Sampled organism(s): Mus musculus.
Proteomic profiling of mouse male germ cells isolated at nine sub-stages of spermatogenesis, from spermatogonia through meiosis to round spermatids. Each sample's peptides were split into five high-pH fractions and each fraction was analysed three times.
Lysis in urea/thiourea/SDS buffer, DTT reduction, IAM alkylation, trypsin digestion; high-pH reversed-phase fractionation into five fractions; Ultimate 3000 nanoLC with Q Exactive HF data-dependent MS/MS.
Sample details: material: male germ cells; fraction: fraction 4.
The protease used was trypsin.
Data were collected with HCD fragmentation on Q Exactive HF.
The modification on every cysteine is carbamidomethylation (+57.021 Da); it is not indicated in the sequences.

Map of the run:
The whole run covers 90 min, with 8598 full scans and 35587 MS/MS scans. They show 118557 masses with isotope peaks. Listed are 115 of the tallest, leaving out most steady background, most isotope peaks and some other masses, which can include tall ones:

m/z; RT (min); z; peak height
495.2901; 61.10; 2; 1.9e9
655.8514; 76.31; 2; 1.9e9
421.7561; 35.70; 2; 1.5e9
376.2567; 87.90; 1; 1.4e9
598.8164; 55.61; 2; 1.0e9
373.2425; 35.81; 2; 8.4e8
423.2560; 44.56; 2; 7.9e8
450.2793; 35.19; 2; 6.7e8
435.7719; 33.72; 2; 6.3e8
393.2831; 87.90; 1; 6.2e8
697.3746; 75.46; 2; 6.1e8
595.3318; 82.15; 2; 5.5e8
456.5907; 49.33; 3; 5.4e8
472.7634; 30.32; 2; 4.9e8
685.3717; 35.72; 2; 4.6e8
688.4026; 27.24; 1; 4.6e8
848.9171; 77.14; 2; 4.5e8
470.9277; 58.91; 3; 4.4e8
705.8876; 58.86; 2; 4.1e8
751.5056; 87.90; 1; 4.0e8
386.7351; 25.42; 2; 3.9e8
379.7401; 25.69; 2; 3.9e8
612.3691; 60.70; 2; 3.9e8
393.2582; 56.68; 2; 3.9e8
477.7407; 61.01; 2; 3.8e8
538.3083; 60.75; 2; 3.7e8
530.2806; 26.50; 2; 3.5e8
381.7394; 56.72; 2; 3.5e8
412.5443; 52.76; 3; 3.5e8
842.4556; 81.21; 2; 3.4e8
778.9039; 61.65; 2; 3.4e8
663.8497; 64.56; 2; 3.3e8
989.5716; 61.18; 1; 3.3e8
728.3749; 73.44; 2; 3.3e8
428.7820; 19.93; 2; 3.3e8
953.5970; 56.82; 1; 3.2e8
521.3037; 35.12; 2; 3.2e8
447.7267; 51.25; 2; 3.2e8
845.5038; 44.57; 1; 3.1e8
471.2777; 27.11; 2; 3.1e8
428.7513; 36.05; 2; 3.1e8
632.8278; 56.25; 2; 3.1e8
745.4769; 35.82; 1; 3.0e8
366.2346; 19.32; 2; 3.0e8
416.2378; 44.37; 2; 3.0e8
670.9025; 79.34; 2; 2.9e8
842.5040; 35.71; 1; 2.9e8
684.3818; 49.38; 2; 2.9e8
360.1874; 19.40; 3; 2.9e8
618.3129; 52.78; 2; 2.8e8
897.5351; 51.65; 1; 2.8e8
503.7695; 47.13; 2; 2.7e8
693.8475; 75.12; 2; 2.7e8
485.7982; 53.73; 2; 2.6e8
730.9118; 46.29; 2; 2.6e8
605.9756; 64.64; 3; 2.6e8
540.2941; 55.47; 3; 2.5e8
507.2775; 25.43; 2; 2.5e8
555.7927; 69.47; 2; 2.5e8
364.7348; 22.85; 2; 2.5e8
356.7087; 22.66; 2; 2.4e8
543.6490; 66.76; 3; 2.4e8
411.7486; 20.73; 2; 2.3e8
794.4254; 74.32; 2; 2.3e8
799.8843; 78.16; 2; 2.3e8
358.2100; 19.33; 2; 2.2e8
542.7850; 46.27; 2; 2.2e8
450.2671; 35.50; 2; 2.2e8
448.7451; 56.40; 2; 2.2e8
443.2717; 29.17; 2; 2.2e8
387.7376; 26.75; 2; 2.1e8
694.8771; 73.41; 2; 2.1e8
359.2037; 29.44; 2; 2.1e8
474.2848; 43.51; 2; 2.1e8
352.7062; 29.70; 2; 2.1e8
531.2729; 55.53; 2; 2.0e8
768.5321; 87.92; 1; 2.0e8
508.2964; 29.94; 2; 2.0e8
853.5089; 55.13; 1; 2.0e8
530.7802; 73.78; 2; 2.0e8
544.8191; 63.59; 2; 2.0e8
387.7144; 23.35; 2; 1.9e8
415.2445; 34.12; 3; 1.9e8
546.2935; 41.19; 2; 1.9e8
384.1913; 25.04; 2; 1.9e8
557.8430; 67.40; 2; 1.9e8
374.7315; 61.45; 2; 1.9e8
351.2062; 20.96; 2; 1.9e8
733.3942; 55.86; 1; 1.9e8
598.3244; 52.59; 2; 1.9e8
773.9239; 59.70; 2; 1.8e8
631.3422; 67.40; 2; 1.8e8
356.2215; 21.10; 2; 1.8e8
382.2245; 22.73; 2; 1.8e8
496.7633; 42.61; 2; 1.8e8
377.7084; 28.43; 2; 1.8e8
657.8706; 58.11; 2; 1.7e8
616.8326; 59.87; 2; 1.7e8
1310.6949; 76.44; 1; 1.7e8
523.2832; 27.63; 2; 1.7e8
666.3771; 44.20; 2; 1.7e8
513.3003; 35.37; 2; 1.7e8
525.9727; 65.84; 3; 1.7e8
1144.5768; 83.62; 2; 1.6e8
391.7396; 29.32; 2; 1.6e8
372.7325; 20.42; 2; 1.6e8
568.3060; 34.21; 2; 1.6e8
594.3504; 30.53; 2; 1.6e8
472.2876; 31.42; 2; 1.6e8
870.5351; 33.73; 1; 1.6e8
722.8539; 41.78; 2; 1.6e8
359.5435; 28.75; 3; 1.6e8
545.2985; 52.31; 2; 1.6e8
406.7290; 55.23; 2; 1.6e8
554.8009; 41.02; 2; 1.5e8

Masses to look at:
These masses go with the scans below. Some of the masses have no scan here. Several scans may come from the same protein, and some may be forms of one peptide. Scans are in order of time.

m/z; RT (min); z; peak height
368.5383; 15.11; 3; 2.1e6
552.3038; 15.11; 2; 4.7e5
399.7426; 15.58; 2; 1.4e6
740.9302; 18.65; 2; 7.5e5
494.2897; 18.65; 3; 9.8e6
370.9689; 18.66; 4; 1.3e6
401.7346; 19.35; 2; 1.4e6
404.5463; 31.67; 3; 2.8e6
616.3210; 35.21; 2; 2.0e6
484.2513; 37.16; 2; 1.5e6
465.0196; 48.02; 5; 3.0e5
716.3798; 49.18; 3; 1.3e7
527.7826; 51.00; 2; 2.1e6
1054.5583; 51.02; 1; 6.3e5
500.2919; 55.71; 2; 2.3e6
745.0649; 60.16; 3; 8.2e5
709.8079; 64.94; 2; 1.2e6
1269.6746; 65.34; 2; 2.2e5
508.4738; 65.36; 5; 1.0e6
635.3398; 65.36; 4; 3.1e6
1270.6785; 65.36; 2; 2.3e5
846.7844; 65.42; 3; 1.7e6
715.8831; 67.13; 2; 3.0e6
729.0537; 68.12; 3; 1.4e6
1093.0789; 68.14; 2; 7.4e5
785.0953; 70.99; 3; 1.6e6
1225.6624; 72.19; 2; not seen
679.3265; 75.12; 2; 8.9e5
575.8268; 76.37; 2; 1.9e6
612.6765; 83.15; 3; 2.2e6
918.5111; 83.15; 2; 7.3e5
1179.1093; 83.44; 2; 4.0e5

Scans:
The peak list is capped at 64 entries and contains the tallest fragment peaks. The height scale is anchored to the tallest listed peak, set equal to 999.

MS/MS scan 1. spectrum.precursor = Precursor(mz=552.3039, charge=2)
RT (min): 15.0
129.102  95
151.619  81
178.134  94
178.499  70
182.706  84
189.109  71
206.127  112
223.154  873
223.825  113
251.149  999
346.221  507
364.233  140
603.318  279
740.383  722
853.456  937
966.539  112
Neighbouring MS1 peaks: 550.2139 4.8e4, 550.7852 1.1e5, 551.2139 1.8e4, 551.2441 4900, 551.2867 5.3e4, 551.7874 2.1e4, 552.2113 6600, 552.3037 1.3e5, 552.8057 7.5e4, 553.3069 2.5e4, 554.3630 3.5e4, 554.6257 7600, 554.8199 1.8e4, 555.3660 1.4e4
Sequence: HLLHSVNQR
Chance of being right: 0.99
Identified fragments:
| m/z | ion |
|---|---|
| 223.15 | a2 |
| 251.15 | b2 |
| 346.22 | b3-H2O |
| 364.23 | b3 |
| 603.32 | y5 |
| 740.38 | y6 |
| 853.46 | y7 |
| 966.54 | y8 |

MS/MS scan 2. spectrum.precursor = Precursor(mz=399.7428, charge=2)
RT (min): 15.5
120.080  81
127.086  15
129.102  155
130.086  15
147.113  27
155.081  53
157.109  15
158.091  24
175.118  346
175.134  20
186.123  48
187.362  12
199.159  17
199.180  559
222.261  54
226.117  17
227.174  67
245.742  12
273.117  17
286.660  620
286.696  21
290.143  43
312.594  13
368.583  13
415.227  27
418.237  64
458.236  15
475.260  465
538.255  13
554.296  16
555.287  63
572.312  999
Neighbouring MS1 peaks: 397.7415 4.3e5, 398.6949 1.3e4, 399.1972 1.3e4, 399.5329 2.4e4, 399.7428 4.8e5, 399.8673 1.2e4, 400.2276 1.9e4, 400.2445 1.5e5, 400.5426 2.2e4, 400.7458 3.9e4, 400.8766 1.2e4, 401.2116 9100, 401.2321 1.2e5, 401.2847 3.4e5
Sequence: LLPGKDR
Chance of being right: 0.99
Identified fragments:
| m/z | ion |
|---|---|
| 127.09 | internal PG-CO |
| 155.08 | internal PG |
| 157.11 | y1-H2O |
| 158.09 | y1-NH3 |
| 175.12 | y1 |
| 186.12 | internal GK |
| 199.18 | a2 |
| 227.17 | b2 |
| 273.12 | y2-NH3 |
| 286.66 | y5++ |
| 290.14 | y2 |
| 418.24 | y3 |
| 458.24 | y4-NH3 |
| 475.26 | y4 |
| 554.30 | y5-H2O |
| 555.29 | y5-NH3 |
| 572.31 | y5 |

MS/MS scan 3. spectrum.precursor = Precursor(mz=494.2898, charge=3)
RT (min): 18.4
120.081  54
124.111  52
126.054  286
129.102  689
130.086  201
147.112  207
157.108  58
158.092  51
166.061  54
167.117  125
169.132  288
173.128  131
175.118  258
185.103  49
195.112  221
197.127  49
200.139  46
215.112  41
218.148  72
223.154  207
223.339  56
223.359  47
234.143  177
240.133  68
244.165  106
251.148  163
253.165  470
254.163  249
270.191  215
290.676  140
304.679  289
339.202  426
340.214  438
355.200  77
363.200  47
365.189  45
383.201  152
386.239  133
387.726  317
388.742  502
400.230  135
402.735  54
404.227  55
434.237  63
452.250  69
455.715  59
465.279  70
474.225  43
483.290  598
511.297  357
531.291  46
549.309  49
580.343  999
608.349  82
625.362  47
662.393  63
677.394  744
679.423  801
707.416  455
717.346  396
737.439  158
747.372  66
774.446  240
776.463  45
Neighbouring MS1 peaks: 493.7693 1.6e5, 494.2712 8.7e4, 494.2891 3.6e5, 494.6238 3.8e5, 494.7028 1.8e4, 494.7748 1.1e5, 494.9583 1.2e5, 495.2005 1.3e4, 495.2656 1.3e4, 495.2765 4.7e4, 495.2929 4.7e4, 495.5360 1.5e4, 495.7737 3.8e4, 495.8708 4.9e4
Sequence: RPEKPVPPPPPAAK
Chance of being right: 0.99
Identified fragments:
| m/z | ion |
|---|---|
| 129.10 | y1-H2O |
| 130.09 | y1-NH3 |
| 147.11 | y1 |
| 167.12 | internal PP-CO |
| 169.13 | internal PV-CO |
| 195.11 | internal PP |
| 197.13 | internal PV |
| 200.14 | y2-H2O |
| 218.15 | y2 |
| 240.13 | internal PAA |
| 254.16 | b2 |
| 290.68 | y6++ |
| 304.68 | b5++ |
| 339.20 | y7++ |
| 363.20 | internal PPPA |
| 365.19 | b3-H2O |
| 383.20 | b3 |
| 386.24 | y4 |
| 387.73 | y8++ |
| 402.74 | b7++ |
| 434.24 | internal PPPAA |
| 452.25 | internal PEKP |
| 483.29 | y5 |
| 511.30 | b4 |
| 531.29 | internal PPPPAA |
| 580.34 | y6 |
| 608.35 | b5 |
| 677.39 | y7 |
| 679.42 | a6 |
| 707.42 | b6 |
| 774.45 | y8 |

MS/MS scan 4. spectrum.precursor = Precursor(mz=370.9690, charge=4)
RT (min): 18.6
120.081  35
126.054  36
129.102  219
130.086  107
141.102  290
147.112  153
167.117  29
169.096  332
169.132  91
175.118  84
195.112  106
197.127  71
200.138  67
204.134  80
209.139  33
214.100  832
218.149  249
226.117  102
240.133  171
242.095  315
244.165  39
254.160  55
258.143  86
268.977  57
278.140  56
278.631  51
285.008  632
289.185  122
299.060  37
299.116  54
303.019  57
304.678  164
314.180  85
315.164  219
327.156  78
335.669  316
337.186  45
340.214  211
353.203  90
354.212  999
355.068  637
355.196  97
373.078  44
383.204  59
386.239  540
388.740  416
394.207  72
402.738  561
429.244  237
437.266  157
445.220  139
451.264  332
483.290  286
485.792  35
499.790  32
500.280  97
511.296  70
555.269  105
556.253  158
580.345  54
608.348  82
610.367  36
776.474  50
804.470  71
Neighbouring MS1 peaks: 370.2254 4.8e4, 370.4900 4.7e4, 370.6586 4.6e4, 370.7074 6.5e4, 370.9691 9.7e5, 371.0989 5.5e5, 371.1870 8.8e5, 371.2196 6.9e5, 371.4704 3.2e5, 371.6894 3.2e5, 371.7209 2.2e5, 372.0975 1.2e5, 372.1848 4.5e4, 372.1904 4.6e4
The same neutral mass as scan 3, in a different charge state and at about the same time. Recurring here: that scan's b5, b5++, b7++, y1, y2, y4, y5 and y6.
Sequence: RPEKPVPPPPPAAK
Chance of being right: 0.99
Identified fragments:
| m/z | ion |
|---|---|
| 129.10 | y1-H2O |
| 130.09 | y1-NH3 |
| 147.11 | y1 |
| 200.14 | y2-H2O |
| 218.15 | y2 |
| 240.13 | internal PAA |
| 254.16 | b2 |
| 289.19 | y3 |
| 304.68 | b5++ |
| 337.19 | internal PPAA |
| 354.21 | b6++ |
| 355.20 | internal PEK |
| 383.20 | b3 |
| 386.24 | y4 |
| 402.74 | b7++ |
| 451.26 | b8++ |
| 483.29 | y5 |
| 485.79 | y10++ |
| 499.79 | b9++ |
| 511.30 | b4 |
| 580.35 | y6 |
| 608.35 | b5 |
| 776.47 | a7 |
| 804.47 | b7 |

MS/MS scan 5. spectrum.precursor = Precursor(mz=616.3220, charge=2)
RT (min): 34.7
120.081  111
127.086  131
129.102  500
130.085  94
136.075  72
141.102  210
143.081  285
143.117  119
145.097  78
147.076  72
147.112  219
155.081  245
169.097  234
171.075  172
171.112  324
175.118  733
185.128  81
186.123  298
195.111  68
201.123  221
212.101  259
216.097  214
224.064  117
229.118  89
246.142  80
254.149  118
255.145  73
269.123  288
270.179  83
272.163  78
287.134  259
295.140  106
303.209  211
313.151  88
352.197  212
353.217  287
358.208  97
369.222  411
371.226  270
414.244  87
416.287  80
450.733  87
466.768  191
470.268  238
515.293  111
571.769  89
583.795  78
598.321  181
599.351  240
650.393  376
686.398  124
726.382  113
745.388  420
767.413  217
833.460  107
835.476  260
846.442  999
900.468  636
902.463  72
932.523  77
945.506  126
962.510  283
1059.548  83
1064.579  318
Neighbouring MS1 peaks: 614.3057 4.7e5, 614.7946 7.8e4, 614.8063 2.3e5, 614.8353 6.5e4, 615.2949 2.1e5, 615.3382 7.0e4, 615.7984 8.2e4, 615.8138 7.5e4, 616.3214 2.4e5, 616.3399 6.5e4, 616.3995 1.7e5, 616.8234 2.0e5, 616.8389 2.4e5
Sequence: ATNVTFQTPPR
Chance of being right: 0.99
Identified fragments:
| m/z | ion |
|---|---|
| 120.08 | imm(F) |
| 145.10 | a2 |
| 155.08 | b2-H2O |
| 175.12 | y1 |
| 255.15 | y2-NH3 |
| 269.12 | b3-H2O |
| 287.13 | b3 |
| 352.20 | y3-NH3 |
| 369.22 | y3 |
| 470.27 | y4 |
| 598.32 | y5 |
| 745.39 | y6 |
| 846.44 | y7 |
| 945.51 | y8 |
| 1059.55 | y9 |

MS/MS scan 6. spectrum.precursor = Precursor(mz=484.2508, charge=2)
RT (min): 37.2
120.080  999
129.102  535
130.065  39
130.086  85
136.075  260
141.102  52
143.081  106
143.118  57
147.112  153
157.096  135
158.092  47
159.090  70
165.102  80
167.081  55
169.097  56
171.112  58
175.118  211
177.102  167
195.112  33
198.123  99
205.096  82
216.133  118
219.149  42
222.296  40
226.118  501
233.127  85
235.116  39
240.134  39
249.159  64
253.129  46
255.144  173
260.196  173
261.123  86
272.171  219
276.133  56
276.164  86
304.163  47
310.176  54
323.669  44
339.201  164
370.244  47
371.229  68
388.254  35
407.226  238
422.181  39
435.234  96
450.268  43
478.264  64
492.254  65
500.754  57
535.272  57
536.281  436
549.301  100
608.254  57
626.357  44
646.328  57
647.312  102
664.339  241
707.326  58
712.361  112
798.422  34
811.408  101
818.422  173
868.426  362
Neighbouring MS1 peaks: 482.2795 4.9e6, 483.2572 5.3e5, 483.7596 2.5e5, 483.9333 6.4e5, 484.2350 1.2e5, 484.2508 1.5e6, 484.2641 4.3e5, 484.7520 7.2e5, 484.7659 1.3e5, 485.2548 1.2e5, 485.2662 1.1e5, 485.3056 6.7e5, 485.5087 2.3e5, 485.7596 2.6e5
Sequence: VGFQTYPR
Chance of being right: 0.99
Identified fragments:
| m/z | ion |
|---|---|
| 120.08 | imm(F) |
| 129.10 | a2 |
| 136.08 | imm(Y) |
| 157.10 | b2 |
| 158.09 | y1-NH3 |
| 175.12 | y1 |
| 177.10 | internal GF-CO |
| 205.10 | internal GF |
| 233.13 | internal YP-CO |
| 255.14 | y2-NH3 |
| 261.12 | internal YP |
| 272.17 | y2 |
| 276.13 | internal FQ |
| 304.16 | b3 |
| 323.67 | y5-H2O++ |
| 435.23 | y3 |
| 536.28 | y4 |
| 646.33 | y5-H2O |
| 647.31 | y5-NH3 |
| 664.34 | y5 |
| 811.41 | y6 |
| 868.43 | y7 |
Probable co-eluting peptide: AALYAAPYK, 2+, precursor 484.26. Ions: b2 143.08, y1 147.11, y2 310.18, y3 407.23, y4 478.26, y5 549.30, y6 712.36

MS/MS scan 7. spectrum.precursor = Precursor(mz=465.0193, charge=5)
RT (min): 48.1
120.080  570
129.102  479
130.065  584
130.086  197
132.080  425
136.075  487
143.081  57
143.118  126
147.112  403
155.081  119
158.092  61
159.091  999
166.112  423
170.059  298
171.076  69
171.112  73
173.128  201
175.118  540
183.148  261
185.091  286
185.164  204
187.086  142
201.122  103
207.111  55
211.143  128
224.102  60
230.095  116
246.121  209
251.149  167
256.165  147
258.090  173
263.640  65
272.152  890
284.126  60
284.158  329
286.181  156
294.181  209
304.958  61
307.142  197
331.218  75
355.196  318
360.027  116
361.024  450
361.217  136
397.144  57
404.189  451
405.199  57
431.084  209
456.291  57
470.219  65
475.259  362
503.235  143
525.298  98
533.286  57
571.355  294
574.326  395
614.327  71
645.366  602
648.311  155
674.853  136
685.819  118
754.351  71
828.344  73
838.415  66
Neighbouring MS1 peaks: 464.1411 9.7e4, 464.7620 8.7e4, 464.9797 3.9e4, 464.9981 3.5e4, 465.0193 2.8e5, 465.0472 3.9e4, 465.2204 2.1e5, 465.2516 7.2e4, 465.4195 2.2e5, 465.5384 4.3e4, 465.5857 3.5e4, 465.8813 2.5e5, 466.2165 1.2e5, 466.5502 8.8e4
Sequence: WSWGSPLHGSSSIHSGDPDRR
Chance of being right: 0.90
Identified fragments:
| m/z | ion |
|---|---|
| 158.09 | y1-NH3 |
| 159.09 | imm(W) |
| 166.11 | y2++ |
| 175.12 | y1 |
| 246.12 | a2 |
| 263.64 | y4-NH3++ |
| 272.15 | y4++ |
| 331.22 | y2 |
| 355.20 | internal GSPL |
| 397.14 | internal HSGD |
| 470.22 | y8++ |
| 503.24 | y14+++ |
| 648.31 | y12-H2O++ |
| 685.82 | y13++ |
| 754.35 | y14++ |

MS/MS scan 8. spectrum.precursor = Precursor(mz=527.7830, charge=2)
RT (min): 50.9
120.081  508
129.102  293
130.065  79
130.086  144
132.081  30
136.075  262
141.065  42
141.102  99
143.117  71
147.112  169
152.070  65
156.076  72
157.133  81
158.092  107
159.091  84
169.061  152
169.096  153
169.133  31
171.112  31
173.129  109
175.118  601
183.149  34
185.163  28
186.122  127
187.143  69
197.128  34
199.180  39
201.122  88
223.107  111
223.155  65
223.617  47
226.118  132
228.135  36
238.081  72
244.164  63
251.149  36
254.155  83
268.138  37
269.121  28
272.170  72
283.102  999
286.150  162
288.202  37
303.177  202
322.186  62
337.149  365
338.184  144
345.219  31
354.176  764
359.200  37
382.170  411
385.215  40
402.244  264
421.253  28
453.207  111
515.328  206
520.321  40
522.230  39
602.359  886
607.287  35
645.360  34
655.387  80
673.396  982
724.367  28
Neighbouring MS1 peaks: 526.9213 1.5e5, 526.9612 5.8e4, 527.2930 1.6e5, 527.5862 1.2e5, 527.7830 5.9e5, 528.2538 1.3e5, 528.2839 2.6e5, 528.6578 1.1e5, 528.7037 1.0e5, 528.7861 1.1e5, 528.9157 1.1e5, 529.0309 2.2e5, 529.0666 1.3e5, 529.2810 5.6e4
Sequence: (pyro)-QGNVASLVQR
Chance of being right: 0.99
Identified fragments:
| m/z | ion |
|---|---|
| 141.07 | a2 |
| 143.12 | internal VA-CO |
| 158.09 | y1-NH3 |
| 169.06 | b2 |
| 171.11 | internal VA |
| 173.13 | internal SL-CO |
| 175.12 | y1 |
| 201.12 | internal SL |
| 228.14 | internal VQ |
| 283.10 | b3 |
| 286.15 | y2-NH3 |
| 303.18 | y2 |
| 354.18 | a4 |
| 382.17 | b4 |
| 385.22 | y3-NH3 |
| 402.24 | y3 |
| 453.21 | b5 |
| 515.33 | y4 |
| 522.23 | b6-H2O |
| 602.36 | y5 |
| 655.39 | y6-H2O |
| 673.40 | y6 |

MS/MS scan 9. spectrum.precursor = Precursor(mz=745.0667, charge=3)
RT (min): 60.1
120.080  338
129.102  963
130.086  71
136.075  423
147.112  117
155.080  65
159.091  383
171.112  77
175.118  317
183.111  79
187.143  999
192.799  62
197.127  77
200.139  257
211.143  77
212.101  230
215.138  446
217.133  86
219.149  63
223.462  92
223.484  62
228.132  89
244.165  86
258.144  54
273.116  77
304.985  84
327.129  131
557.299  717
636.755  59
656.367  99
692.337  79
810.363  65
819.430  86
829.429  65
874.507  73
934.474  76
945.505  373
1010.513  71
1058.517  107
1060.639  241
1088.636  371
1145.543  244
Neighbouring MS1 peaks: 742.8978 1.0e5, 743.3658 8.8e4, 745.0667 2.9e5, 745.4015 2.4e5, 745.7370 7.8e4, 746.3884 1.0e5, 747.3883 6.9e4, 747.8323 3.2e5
Sequence: TLEPVRPPVVPNDYVPSPTR
Chance of being right: 0.90
Identified fragments:
| m/z | ion |
|---|---|
| 136.08 | imm(Y) |
| 175.12 | y1 |
| 187.14 | a2 |
| 197.13 | b2-H2O |
| 212.10 | internal PN |
| 215.14 | b2 |
| 327.13 | internal PND |
| 557.30 | y5 |
| 656.37 | y6 |
| 819.43 | y7 |
| 945.51 | y17++ |
| 1060.64 | a10 |
| 1088.64 | b10 |
| 1145.54 | y10 |

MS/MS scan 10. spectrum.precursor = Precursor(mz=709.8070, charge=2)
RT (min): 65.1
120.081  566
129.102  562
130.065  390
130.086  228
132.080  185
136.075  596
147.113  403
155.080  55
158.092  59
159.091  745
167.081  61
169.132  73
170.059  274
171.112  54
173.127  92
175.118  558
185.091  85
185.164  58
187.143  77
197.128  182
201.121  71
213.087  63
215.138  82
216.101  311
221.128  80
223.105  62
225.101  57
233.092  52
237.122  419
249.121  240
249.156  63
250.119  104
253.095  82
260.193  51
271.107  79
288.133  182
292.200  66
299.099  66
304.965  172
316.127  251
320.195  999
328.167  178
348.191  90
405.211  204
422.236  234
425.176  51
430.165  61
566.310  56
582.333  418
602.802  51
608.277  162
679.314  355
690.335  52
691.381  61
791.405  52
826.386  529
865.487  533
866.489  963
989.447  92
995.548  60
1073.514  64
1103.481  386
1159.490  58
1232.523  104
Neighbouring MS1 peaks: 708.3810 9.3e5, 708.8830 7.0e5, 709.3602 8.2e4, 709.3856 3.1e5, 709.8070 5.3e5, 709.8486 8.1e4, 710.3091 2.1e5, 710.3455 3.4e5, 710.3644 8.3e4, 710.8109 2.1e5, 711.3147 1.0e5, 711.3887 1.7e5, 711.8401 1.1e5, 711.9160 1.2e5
Sequence: WENYFASTMNR
Chance of being right: 0.99
Identified fragments:
| m/z | ion |
|---|---|
| 120.08 | imm(F) |
| 136.08 | imm(Y) |
| 158.09 | y1-NH3 |
| 159.09 | imm(W) |
| 175.12 | y1 |
| 288.13 | a2 |
| 316.13 | b2 |
| 425.18 | internal NYF |
| 430.17 | b3 |
| 608.28 | y5 |
| 679.31 | y6 |
| 826.39 | y7 |
| 989.45 | y8 |
| 1103.48 | y9 |
| 1232.52 | y10 |

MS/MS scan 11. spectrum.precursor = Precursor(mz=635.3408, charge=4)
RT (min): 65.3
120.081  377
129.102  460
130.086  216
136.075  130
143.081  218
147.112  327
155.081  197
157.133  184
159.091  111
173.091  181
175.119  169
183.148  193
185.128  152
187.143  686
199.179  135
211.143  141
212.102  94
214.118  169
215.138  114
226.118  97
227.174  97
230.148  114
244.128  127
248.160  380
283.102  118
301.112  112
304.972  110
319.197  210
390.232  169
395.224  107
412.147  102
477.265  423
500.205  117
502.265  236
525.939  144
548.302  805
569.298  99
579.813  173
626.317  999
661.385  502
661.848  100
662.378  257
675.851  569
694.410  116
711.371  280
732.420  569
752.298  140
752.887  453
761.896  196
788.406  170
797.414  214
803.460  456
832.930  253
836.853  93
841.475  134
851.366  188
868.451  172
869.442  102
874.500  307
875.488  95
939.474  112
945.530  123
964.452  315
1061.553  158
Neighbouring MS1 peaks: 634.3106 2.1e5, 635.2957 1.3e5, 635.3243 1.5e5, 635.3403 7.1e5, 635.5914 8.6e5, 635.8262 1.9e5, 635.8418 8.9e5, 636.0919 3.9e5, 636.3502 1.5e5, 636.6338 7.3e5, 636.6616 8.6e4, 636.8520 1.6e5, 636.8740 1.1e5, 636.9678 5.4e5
Sequence: KKVEHEISEGNVATAAAAALASAATK
Chance of being right: 0.99
Identified fragments:
| m/z | ion |
|---|---|
| 129.10 | b2++ |
| 130.09 | y1-NH3 |
| 143.08 | internal AA |
| 147.11 | y1 |
| 155.08 | internal AT-H2O |
| 157.13 | internal AL-CO |
| 173.09 | internal AT |
| 185.13 | internal AL |
| 214.12 | internal NV |
| 226.12 | internal ATA-H2O |
| 230.15 | y2-H2O |
| 244.13 | internal ATA |
| 248.16 | y2 |
| 283.10 | internal EGN-H2O |
| 301.11 | internal EGN |
| 319.20 | y3 |
| 390.23 | y4 |
| 477.27 | y5 |
| 548.30 | y6 |
| 569.30 | b10++ |
| 626.32 | b11++ |
| 661.39 | y7 |
| 675.85 | b12++ |
| 711.37 | b13++ |
| 732.42 | y8 |
| 752.89 | b14-H2O++ |
| 761.90 | b14++ |
| 788.41 | b15-H2O++ |
| 797.41 | b15++ |
| 803.46 | y9 |
| 832.93 | b16++ |
| 868.45 | b17++ |
| 874.50 | y10 |
| 945.53 | y11 |

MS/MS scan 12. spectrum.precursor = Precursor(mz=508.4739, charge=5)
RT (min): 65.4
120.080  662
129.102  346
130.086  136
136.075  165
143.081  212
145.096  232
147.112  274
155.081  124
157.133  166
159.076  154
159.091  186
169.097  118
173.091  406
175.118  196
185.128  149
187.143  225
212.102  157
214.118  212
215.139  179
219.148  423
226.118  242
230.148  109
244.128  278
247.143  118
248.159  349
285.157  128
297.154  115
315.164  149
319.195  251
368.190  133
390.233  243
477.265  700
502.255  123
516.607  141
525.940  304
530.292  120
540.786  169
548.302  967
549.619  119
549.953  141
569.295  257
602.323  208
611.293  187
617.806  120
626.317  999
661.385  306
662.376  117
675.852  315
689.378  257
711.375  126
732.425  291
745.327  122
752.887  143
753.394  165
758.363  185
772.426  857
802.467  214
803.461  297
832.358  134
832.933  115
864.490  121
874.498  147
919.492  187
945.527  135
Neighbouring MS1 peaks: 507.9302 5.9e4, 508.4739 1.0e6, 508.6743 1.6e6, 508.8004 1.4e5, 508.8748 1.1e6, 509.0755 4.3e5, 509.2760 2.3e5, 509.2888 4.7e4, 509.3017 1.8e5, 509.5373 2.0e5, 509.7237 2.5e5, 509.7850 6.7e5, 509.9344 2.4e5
The same neutral mass as scan 11, at another charge and at about the same time. Recurring here: scan 11's y4, y5, y6, y7, y8, y9, y10 and y11.
Sequence: KKVEHEISEGNVATAAAAALASAATK
Chance of being right: 0.99
Identified fragments:
| m/z | ion |
|---|---|
| 129.10 | b2++ |
| 130.09 | y1-NH3 |
| 143.08 | internal AA |
| 145.10 | internal AT-CO |
| 147.11 | y1 |
| 155.08 | internal AT-H2O |
| 157.13 | internal AL-CO |
| 159.08 | internal AS |
| 173.09 | internal AT |
| 185.13 | internal AL |
| 214.12 | internal NV |
| 226.12 | internal ATA-H2O |
| 230.15 | y2-H2O |
| 244.13 | internal ATA |
| 248.16 | y2 |
| 285.16 | internal NVA |
| 315.16 | internal ATAA |
| 319.20 | y3 |
| 390.23 | y4 |
| 477.27 | y5 |
| 530.29 | y6-H2O |
| 540.79 | b9++ |
| 548.30 | y6 |
| 569.30 | b10++ |
| 617.81 | b11-NH3++ |
| 626.32 | b11++ |
| 661.39 | y7 |
| 675.85 | b12++ |
| 711.38 | b13++ |
| 732.43 | y8 |
| 752.89 | b14-H2O++ |
| 753.39 | b14-H2O++ M+1 |
| 803.46 | y9 |
| 832.93 | b16++ |
| 864.49 | b7 |
| 874.50 | y10 |
| 945.53 | y11 |

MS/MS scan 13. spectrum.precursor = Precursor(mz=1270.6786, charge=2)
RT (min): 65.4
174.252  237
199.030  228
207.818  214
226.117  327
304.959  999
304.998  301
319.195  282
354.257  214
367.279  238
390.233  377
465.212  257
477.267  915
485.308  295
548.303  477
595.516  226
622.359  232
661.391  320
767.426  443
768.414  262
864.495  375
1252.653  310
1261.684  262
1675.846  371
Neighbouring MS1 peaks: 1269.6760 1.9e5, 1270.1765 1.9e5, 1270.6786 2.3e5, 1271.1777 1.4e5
Sequence: KKVEHEISEGNVATAAAAALASAATK picked at isotope +2
Chance of being right: 0.85
Identified fragments:
| m/z | ion |
|---|---|
| 319.20 | y3 |
| 390.23 | y4 |
| 477.27 | y5 |
| 485.31 | b4 |
| 548.30 | y6 |
| 622.36 | b5 |
| 661.39 | y7 |
| 864.50 | b7 |

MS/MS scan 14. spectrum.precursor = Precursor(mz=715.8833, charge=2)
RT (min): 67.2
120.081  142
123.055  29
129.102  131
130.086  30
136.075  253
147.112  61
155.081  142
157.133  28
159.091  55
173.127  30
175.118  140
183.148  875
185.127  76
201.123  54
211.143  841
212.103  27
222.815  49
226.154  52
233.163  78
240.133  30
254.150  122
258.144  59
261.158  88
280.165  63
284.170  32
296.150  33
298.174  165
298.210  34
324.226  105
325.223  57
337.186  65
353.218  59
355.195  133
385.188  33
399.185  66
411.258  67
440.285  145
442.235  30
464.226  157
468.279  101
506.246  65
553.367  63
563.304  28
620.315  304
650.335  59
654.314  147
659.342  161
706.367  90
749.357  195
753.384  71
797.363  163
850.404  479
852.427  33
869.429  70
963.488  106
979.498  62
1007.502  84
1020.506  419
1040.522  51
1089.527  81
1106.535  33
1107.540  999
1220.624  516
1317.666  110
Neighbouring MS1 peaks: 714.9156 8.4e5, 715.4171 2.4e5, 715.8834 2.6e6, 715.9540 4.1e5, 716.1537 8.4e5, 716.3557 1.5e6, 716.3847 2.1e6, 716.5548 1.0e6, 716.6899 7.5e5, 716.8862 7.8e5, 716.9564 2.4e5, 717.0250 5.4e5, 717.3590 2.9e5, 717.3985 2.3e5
Sequence: LPLSGLTEGVGMTR
Chance of being right: 0.99
Identified fragments:
| m/z | ion |
|---|---|
| 173.13 | internal LS-CO |
| 175.12 | y1 |
| 183.15 | a2 |
| 201.12 | internal LS |
| 211.14 | b2 |
| 240.13 | internal LSG-H2O |
| 258.14 | internal LSG |
| 280.17 | internal PLS-H2O |
| 298.17 | internal PLS |
| 324.23 | b3 |
| 355.20 | internal PLSG |
| 411.26 | b4 |
| 440.29 | a5 |
| 464.23 | y4 |
| 468.28 | b5 |
| 620.32 | y6 |
| 650.34 | y13-H2O++ |
| 659.34 | y13++ |
| 749.36 | y7 |
| 850.40 | y8 |
| 963.49 | y9 |
| 1020.51 | y10 |
| 1089.53 | y11-H2O |
| 1107.54 | y11 |
| 1220.62 | y12 |
| 1317.67 | y13 |

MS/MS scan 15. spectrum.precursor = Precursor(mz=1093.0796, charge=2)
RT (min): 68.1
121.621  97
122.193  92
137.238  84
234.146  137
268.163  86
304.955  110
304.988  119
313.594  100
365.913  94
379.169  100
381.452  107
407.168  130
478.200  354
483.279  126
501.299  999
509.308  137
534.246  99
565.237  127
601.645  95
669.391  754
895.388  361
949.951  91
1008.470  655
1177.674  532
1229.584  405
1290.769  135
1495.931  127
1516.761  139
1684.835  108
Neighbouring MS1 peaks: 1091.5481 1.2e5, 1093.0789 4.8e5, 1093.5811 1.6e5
Sequence: N(deam)GPHASSSGVLPLGLQPAPGLSK
Chance of being right: 0.85
Identified fragments:
| m/z | ion |
|---|---|
| 234.15 | y2 |
| 268.16 | internal PLG |
| 379.17 | a4 |
| 407.17 | b4 |
| 478.20 | b5 |
| 501.30 | y5 |
| 509.31 | internal PLGLQ |
| 565.24 | b6 |
| 669.39 | y7 |
| 895.39 | b10 |
| 1008.47 | b11 |
| 1177.67 | y12 |
| 1290.77 | y13 |
| 1516.76 | b16 |
| 1684.84 | b18 |

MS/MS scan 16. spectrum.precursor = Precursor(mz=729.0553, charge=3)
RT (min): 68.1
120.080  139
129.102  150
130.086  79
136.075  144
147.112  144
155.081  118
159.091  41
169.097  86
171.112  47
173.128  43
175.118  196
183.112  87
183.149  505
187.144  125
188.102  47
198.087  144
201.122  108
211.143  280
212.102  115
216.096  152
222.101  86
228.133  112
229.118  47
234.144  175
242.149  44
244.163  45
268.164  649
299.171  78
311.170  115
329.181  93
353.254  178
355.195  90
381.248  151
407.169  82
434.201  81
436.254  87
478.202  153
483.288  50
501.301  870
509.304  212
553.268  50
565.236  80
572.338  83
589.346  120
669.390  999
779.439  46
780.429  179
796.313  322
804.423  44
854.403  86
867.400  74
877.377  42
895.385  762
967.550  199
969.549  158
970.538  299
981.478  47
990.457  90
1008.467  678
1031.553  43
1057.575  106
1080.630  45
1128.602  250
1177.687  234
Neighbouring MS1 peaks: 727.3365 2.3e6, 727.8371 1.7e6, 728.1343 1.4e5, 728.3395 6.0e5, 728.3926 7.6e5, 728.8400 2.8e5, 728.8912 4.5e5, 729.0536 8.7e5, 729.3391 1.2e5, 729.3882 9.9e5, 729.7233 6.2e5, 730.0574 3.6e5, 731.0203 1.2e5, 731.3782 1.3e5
Same neutral mass as scan 15, in a different charge state and at about the same time. Shared peaks include scan 15's b5, b6, b10, b11, y2, y5, y7 and y12.
Sequence: N(deam)GPHASSSGVLPLGLQPAPGLSK
Chance of being right: 0.98
Identified fragments:
| m/z | ion |
|---|---|
| 129.10 | y1-H2O |
| 130.09 | y1-NH3 |
| 147.11 | y1 |
| 155.08 | internal GP |
| 169.10 | internal PA |
| 171.11 | internal LG |
| 173.13 | internal LS-CO |
| 183.11 | internal LS-H2O |
| 183.15 | internal LP-CO |
| 201.12 | internal LS |
| 211.14 | internal LP |
| 234.14 | y2 |
| 242.15 | y5-H2O++ |
| 268.16 | internal PLG |
| 299.17 | internal GLQ |
| 355.20 | internal PGLS |
| 381.25 | internal LPLG |
| 407.17 | b4 |
| 436.25 | internal PAPGL |
| 478.20 | b5 |
| 483.29 | y5-H2O |
| 501.30 | y5 |
| 509.30 | internal PLGLQ |
| 553.27 | b12++ |
| 565.24 | b6 |
| 572.34 | y6 |
| 589.35 | y12++ |
| 669.39 | y7 |
| 779.44 | y8-H2O |
| 780.43 | y8-NH3 |
| 796.31 | b9 |
| 877.38 | b10-H2O |
| 895.39 | b10 |
| 967.55 | y10 |
| 990.46 | b11-H2O |
| 1008.47 | b11 |
| 1080.63 | y11 |
| 1177.69 | y12 |

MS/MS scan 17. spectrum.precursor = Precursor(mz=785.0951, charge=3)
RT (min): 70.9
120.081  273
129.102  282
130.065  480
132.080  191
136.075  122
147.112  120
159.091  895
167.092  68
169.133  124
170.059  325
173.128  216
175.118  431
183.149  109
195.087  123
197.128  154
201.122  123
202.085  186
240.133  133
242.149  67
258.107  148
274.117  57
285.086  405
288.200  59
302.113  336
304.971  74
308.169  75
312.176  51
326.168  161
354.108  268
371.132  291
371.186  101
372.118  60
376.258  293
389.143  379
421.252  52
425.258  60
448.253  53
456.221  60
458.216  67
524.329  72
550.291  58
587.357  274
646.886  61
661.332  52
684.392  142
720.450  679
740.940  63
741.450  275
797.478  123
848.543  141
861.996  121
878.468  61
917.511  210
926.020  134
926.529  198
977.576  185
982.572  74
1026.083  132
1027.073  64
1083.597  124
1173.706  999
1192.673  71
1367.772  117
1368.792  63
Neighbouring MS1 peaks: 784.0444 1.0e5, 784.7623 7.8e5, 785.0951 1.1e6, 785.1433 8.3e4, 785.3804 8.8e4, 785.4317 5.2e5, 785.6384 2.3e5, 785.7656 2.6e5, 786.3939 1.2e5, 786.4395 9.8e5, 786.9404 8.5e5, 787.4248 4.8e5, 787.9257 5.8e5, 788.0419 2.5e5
Sequence: WDSIQELLGHPVEKPVVLHR picked at isotope +1
Chance of being right: 0.99
Identified fragments:
| m/z | ion |
|---|---|
| 159.09 | imm(W) |
| 167.09 | internal GH-CO |
| 169.13 | internal PV-CO |
| 173.13 | internal SI-CO |
| 175.12 | y1 |
| 195.09 | internal GH |
| 197.13 | internal PV |
| 201.12 | internal SI |
| 242.15 | internal IQ |
| 258.11 | internal QE |
| 274.12 | a2 |
| 302.11 | b2 |
| 308.17 | internal LGH |
| 312.18 | y2 |
| 326.17 | internal PVE |
| 371.13 | b3-H2O |
| 389.14 | b3 |
| 421.25 | internal LLGH |
| 425.26 | y3 |
| 524.33 | y4 |
| 587.36 | y10++ |
| 646.89 | y11-H2O++ |
| 684.39 | y12++ |
| 720.45 | y6 |
| 740.94 | y13++ |
| 797.48 | y14++ |
| 848.54 | y7 |
| 862.00 | y15++ |
| 917.51 | y16-NH3++ |
| 926.02 | y16++ |
| 926.53 | y16++ M+1 |
| 977.58 | y8 |
| 982.57 | y17++ |
| 1026.08 | y18++ |
| 1083.60 | y19++ |
| 1173.71 | y10 |
| 1367.77 | y12 |

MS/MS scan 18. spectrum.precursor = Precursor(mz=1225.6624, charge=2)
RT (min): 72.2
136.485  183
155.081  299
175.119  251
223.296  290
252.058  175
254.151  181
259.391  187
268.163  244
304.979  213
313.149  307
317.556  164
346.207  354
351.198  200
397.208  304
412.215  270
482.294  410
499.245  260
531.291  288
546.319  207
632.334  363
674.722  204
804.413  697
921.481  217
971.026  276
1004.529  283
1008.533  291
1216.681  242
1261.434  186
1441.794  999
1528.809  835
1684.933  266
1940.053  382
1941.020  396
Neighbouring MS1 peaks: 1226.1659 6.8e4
Sequence: LEGPLPASGVSPGAIVTVTATGQAAGK picked at isotope +1
Chance of being right: 0.90
Identified fragments:
| m/z | ion |
|---|---|
| 155.08 | internal GP |
| 268.16 | internal GPL |
| 313.15 | internal PASG |
| 346.21 | y4 |
| 397.21 | b4 |
| 412.22 | internal PASGV |
| 499.25 | internal PASGVS |
| 531.29 | y6 |
| 632.33 | y7 |
| 804.41 | y9 |
| 1004.53 | y11 |
| 1008.53 | b11 |
| 1216.68 | y13 |
| 1441.79 | y16 |
| 1528.81 | y17 |
| 1684.93 | y19 |
| 1940.05 | y22 |

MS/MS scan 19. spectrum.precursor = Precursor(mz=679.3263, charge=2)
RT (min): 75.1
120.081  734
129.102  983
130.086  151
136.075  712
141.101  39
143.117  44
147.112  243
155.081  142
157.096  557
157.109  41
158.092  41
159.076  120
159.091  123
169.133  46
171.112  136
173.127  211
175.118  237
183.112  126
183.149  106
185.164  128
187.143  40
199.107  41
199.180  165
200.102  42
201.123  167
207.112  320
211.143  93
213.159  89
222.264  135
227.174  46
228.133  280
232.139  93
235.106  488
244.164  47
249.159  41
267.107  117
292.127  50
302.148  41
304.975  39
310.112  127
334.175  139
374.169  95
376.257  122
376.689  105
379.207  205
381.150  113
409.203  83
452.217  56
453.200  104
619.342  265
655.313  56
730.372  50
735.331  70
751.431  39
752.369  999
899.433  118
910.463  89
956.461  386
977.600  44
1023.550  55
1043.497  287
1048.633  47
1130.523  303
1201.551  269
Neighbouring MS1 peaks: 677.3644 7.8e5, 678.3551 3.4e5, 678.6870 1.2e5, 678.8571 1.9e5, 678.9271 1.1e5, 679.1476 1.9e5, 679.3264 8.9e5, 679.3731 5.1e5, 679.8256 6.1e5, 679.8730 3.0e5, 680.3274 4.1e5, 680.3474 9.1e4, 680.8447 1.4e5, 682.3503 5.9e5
Sequence: GVASSGFPFEFGR
Chance of being right: 0.99
Identified fragments:
| m/z | ion |
|---|---|
| 120.08 | imm(F) |
| 129.10 | a2 |
| 143.12 | internal VA-CO |
| 157.10 | b2 |
| 157.11 | y1-H2O |
| 158.09 | y1-NH3 |
| 159.08 | internal AS |
| 171.11 | internal VA |
| 175.12 | y1 |
| 228.13 | b3 |
| 232.14 | y2 |
| 292.13 | internal SGF |
| 302.15 | internal GFP |
| 374.17 | internal PFE |
| 376.69 | y6++ |
| 379.21 | y3 |
| 655.31 | y5 |
| 752.37 | y6 |
| 899.43 | y7 |
| 956.46 | y8 |
| 1043.50 | y9 |
| 1130.52 | y10 |
| 1201.55 | y11 |

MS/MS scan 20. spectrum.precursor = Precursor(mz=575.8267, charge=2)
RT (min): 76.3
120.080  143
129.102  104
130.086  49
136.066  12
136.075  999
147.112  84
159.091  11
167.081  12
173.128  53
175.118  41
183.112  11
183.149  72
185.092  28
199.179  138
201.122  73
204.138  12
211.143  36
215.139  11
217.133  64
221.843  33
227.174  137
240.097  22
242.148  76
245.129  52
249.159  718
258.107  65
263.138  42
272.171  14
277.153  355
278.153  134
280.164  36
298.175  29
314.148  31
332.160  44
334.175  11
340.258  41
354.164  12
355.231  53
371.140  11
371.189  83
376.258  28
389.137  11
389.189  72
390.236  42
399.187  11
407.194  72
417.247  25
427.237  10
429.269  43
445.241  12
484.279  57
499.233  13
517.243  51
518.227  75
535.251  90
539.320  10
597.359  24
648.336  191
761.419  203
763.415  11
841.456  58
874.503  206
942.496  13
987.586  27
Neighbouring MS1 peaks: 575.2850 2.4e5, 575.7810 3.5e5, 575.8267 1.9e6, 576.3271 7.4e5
Sequence: YLILLQEMK
Chance of being right: 0.99
Identified fragments:
| m/z | ion |
|---|---|
| 129.10 | y1-H2O |
| 130.09 | y1-NH3 |
| 136.08 | imm(Y) |
| 147.11 | y1 |
| 199.18 | internal LI-CO |
| 227.17 | internal LI |
| 240.10 | internal QE-H2O |
| 242.15 | internal LQ |
| 249.16 | a2 |
| 258.11 | internal QE |
| 277.15 | b2 |
| 278.15 | y2 |
| 340.26 | internal LIL |
| 355.23 | internal LLQ |
| 371.19 | internal LQE |
| 390.24 | b3 |
| 407.19 | y3 |
| 517.24 | y4-H2O |
| 518.23 | y4-NH3 |
| 535.25 | y4 |
| 648.34 | y5 |
| 761.42 | y6 |
| 874.50 | y7 |
| 987.59 | y8 |

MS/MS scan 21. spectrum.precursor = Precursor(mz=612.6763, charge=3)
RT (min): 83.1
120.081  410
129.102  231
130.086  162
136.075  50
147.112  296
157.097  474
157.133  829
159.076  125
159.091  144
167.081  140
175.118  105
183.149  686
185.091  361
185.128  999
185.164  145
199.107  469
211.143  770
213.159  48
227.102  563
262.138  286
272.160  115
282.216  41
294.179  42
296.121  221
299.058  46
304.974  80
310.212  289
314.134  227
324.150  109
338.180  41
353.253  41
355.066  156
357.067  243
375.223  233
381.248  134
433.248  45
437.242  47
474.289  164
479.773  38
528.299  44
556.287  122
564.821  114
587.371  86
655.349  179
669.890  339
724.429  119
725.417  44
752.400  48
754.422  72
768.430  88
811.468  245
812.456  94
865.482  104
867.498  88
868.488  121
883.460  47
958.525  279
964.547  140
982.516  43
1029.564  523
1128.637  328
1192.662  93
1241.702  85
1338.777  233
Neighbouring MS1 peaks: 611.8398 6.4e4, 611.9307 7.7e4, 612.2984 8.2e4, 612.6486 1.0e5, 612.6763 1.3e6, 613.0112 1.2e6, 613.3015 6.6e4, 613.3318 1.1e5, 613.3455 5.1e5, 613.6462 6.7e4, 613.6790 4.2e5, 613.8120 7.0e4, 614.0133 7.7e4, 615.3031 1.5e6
Sequence: LASPEPLVAFSHLVLDK
Chance of being right: 0.99
Identified fragments:
| m/z | ion |
|---|---|
| 120.08 | imm(F) |
| 129.10 | y1-H2O |
| 130.09 | y1-NH3 |
| 147.11 | y1 |
| 157.10 | internal SP-CO |
| 157.13 | a2 |
| 159.08 | internal AS |
| 167.08 | internal SP-H2O |
| 183.15 | internal PL-CO |
| 185.09 | internal SP |
| 185.13 | b2 |
| 185.16 | internal LV-CO |
| 199.11 | internal PE-CO |
| 211.14 | internal PL |
| 213.16 | internal LV |
| 227.10 | internal PE |
| 262.14 | y2 |
| 272.16 | b3 |
| 296.12 | internal SPE-H2O |
| 310.21 | internal PLV |
| 314.13 | internal SPE |
| 338.18 | internal SHL |
| 375.22 | y3 |
| 381.25 | internal PLVA |
| 474.29 | y4 |
| 479.77 | y8++ |
| 564.82 | y10++ |
| 587.37 | y5 |
| 669.89 | y12++ |
| 724.43 | y6 |
| 725.42 | y13-H2O++ |
| 811.47 | y7 |
| 958.53 | y8 |
| 1029.56 | y9 |
| 1128.64 | y10 |
| 1241.70 | y11 |
| 1338.78 | y12 |

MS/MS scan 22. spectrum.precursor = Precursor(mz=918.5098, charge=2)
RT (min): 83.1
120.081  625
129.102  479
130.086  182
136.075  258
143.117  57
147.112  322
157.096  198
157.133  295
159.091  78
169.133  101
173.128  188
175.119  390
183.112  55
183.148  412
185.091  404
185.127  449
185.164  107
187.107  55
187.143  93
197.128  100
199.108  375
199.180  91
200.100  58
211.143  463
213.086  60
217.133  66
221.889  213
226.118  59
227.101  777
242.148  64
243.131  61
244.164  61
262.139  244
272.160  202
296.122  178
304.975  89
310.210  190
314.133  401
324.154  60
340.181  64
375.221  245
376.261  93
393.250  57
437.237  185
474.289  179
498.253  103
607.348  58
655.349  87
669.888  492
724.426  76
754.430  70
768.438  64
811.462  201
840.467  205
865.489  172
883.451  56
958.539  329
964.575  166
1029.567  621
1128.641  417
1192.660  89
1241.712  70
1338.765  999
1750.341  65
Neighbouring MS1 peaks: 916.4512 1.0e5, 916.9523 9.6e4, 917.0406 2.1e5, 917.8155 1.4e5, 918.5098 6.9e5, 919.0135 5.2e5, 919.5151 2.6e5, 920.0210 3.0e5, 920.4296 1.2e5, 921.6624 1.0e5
The same neutral mass as scan 21, at another charge and at about the same time. Recurring here: scan 21's y6, y7, y8, y9, y10, y11, y12 and y12++.
Sequence: LASPEPLVAFSHLVLDK
Chance of being right: 0.99
Identified fragments:
| m/z | ion |
|---|---|
| 120.08 | imm(F) |
| 129.10 | y1-H2O |
| 130.09 | y1-NH3 |
| 147.11 | y1 |
| 157.10 | internal SP-CO |
| 157.13 | a2 |
| 183.15 | internal PL-CO |
| 185.09 | internal SP |
| 185.13 | b2 |
| 199.11 | internal PE-CO |
| 211.14 | internal PL |
| 227.10 | internal PE |
| 244.16 | a3 |
| 262.14 | y2 |
| 272.16 | b3 |
| 296.12 | internal SPE-H2O |
| 310.21 | internal PLV |
| 314.13 | internal SPE |
| 324.15 | internal PEP |
| 375.22 | y3 |
| 437.24 | internal PEPL |
| 474.29 | y4 |
| 498.25 | b5 |
| 669.89 | y12++ |
| 724.43 | y6 |
| 811.46 | y7 |
| 958.54 | y8 |
| 1029.57 | y9 |
| 1128.64 | y10 |
| 1241.71 | y11 |
| 1338.77 | y12 |

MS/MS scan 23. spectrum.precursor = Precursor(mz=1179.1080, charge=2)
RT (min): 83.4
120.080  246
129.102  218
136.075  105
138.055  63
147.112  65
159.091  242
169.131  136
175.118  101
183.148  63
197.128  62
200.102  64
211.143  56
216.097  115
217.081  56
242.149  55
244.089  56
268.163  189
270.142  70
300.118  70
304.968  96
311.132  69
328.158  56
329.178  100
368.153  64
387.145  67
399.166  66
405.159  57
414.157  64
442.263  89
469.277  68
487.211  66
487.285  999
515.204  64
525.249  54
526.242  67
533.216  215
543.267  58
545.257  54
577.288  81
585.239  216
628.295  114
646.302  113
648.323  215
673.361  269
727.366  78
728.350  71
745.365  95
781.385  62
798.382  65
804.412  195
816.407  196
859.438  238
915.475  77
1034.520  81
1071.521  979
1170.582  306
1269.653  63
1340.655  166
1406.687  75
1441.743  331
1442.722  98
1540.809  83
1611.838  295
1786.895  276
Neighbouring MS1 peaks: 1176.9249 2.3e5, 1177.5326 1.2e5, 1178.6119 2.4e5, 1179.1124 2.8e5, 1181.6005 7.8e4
Sequence: TSESQLVAVTAVVPDWWPTAAK picked at isotope +1
Chance of being right: 0.99
Identified fragments:
| m/z | ion |
|---|---|
| 129.10 | y1-H2O |
| 147.11 | y1 |
| 159.09 | imm(W) |
| 169.13 | internal VP-CO |
| 197.13 | internal VP |
| 216.10 | internal SQ |
| 217.08 | internal SE |
| 242.15 | internal QL |
| 270.14 | internal PTA |
| 300.12 | b3-H2O |
| 329.18 | internal SQL |
| 387.15 | b4-H2O |
| 399.17 | internal PDW |
| 405.16 | b4 |
| 469.28 | y5-H2O |
| 487.29 | y5 |
| 515.20 | b5-H2O |
| 533.22 | b5 |
| 585.24 | internal PDWW |
| 628.30 | b6-H2O |
| 646.30 | b6 |
| 673.36 | y6 |
| 727.37 | b7-H2O |
| 728.35 | b7-NH3 |
| 745.37 | b7 |
| 798.38 | b8-H2O |
| 816.41 | b8 |
| 859.44 | y7 |
| 915.48 | b9 |
| 1071.52 | y9 |
| 1170.58 | y10 |
| 1269.65 | y11 |
| 1441.74 | y13 |
| 1540.81 | y14 |
| 1611.84 | y15 |

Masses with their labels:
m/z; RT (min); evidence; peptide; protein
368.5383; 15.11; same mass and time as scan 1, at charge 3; HLLHSVNQR; Klhdc2
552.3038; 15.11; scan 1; HLLHSVNQR; Klhdc2
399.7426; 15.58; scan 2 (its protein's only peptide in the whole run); LLPGKDR; Nsrp1 (rests on one peptide)
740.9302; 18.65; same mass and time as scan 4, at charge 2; RPEKPVPPPPPAAK; Cd2ap
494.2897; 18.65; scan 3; RPEKPVPPPPPAAK; Cd2ap
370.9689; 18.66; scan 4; RPEKPVPPPPPAAK; Cd2ap
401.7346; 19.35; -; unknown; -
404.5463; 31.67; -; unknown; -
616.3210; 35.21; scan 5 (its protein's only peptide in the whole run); ATNVTFQTPPR; Tacc3 (rests on one peptide)
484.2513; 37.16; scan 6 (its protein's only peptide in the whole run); VGFQTYPR; Lcor (rests on one peptide)
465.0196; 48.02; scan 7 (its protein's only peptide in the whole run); WSWGSPLHGSSSIHSGDPDRR; Map7 (rests on one peptide)
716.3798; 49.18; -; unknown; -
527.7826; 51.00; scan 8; (pyro)-QGNVASLVQR; Cd2ap
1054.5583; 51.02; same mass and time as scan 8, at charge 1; (pyro)-QGNVASLVQR; Cd2ap
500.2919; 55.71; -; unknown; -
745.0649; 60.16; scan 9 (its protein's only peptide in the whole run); TLEPVRPPVVPNDYVPSPTR; Abi2 (rests on one peptide)
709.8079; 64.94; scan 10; WENYFASTMNR; Tbc1d2b
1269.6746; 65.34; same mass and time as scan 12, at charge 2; KKVEHEISEGNVATAAAAALASAATK; Smarcc1
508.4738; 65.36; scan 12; KKVEHEISEGNVATAAAAALASAATK; Smarcc1
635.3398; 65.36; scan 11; KKVEHEISEGNVATAAAAALASAATK; Smarcc1
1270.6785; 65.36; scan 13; KKVEHEISEGNVATAAAAALASAATK picked at isotope +2; Smarcc1
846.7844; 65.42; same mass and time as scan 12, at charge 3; KKVEHEISEGNVATAAAAALASAATK; Smarcc1
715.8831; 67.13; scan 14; LPLSGLTEGVGMTR; Cep85
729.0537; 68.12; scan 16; N(deam)GPHASSSGVLPLGLQPAPGLSK; Cep85
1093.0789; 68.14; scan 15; N(deam)GPHASSSGVLPLGLQPAPGLSK; Cep85
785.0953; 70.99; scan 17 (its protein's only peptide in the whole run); WDSIQELLGHPVEKPVVLHR picked at isotope +1; Phaf1 (rests on one peptide)
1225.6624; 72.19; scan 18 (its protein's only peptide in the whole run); LEGPLPASGVSPGAIVTVTATGQAAGK picked at isotope +1; Iba57 (rests on one peptide)
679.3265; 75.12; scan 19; GVASSGFPFEFGR; Tbc1d2b
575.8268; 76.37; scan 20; YLILLQEMK; Tbc1d2b
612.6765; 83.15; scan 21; LASPEPLVAFSHLVLDK; Dock6
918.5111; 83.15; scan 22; LASPEPLVAFSHLVLDK; Dock6
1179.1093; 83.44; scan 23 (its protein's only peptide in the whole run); TSESQLVAVTAVVPDWWPTAAK picked at isotope +1; Iba57 (rests on one peptide)

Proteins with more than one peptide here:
- Scans 3, 4 and 8: 2 peptides of CD2-associated protein (Cd2ap, Q9JLQ0). These scans cover residues 75-84 and 412-425 of its 637 residues.
- Scans 10, 19 and 20: 3 peptides of TBC1 domain family member 2B (Tbc1d2b, Q3U0J8). These scans cover residues 283-295, 544-552 and 639-649 of its 965 residues.
- Scans 14, 15 and 16: 2 peptides of Centrosomal protein of 85 kDa (Cep85, Q8BMK0). These scans cover residues 117-130 and 237-259 of its 761 residues.
- Scans 18 and 23: 2 peptides of Iron-sulfur cluster assembly factor IBA57, mitochondrial (Iba57, Q8CAK1). These scans cover residues 285-311 and 337-358 of its 358 residues.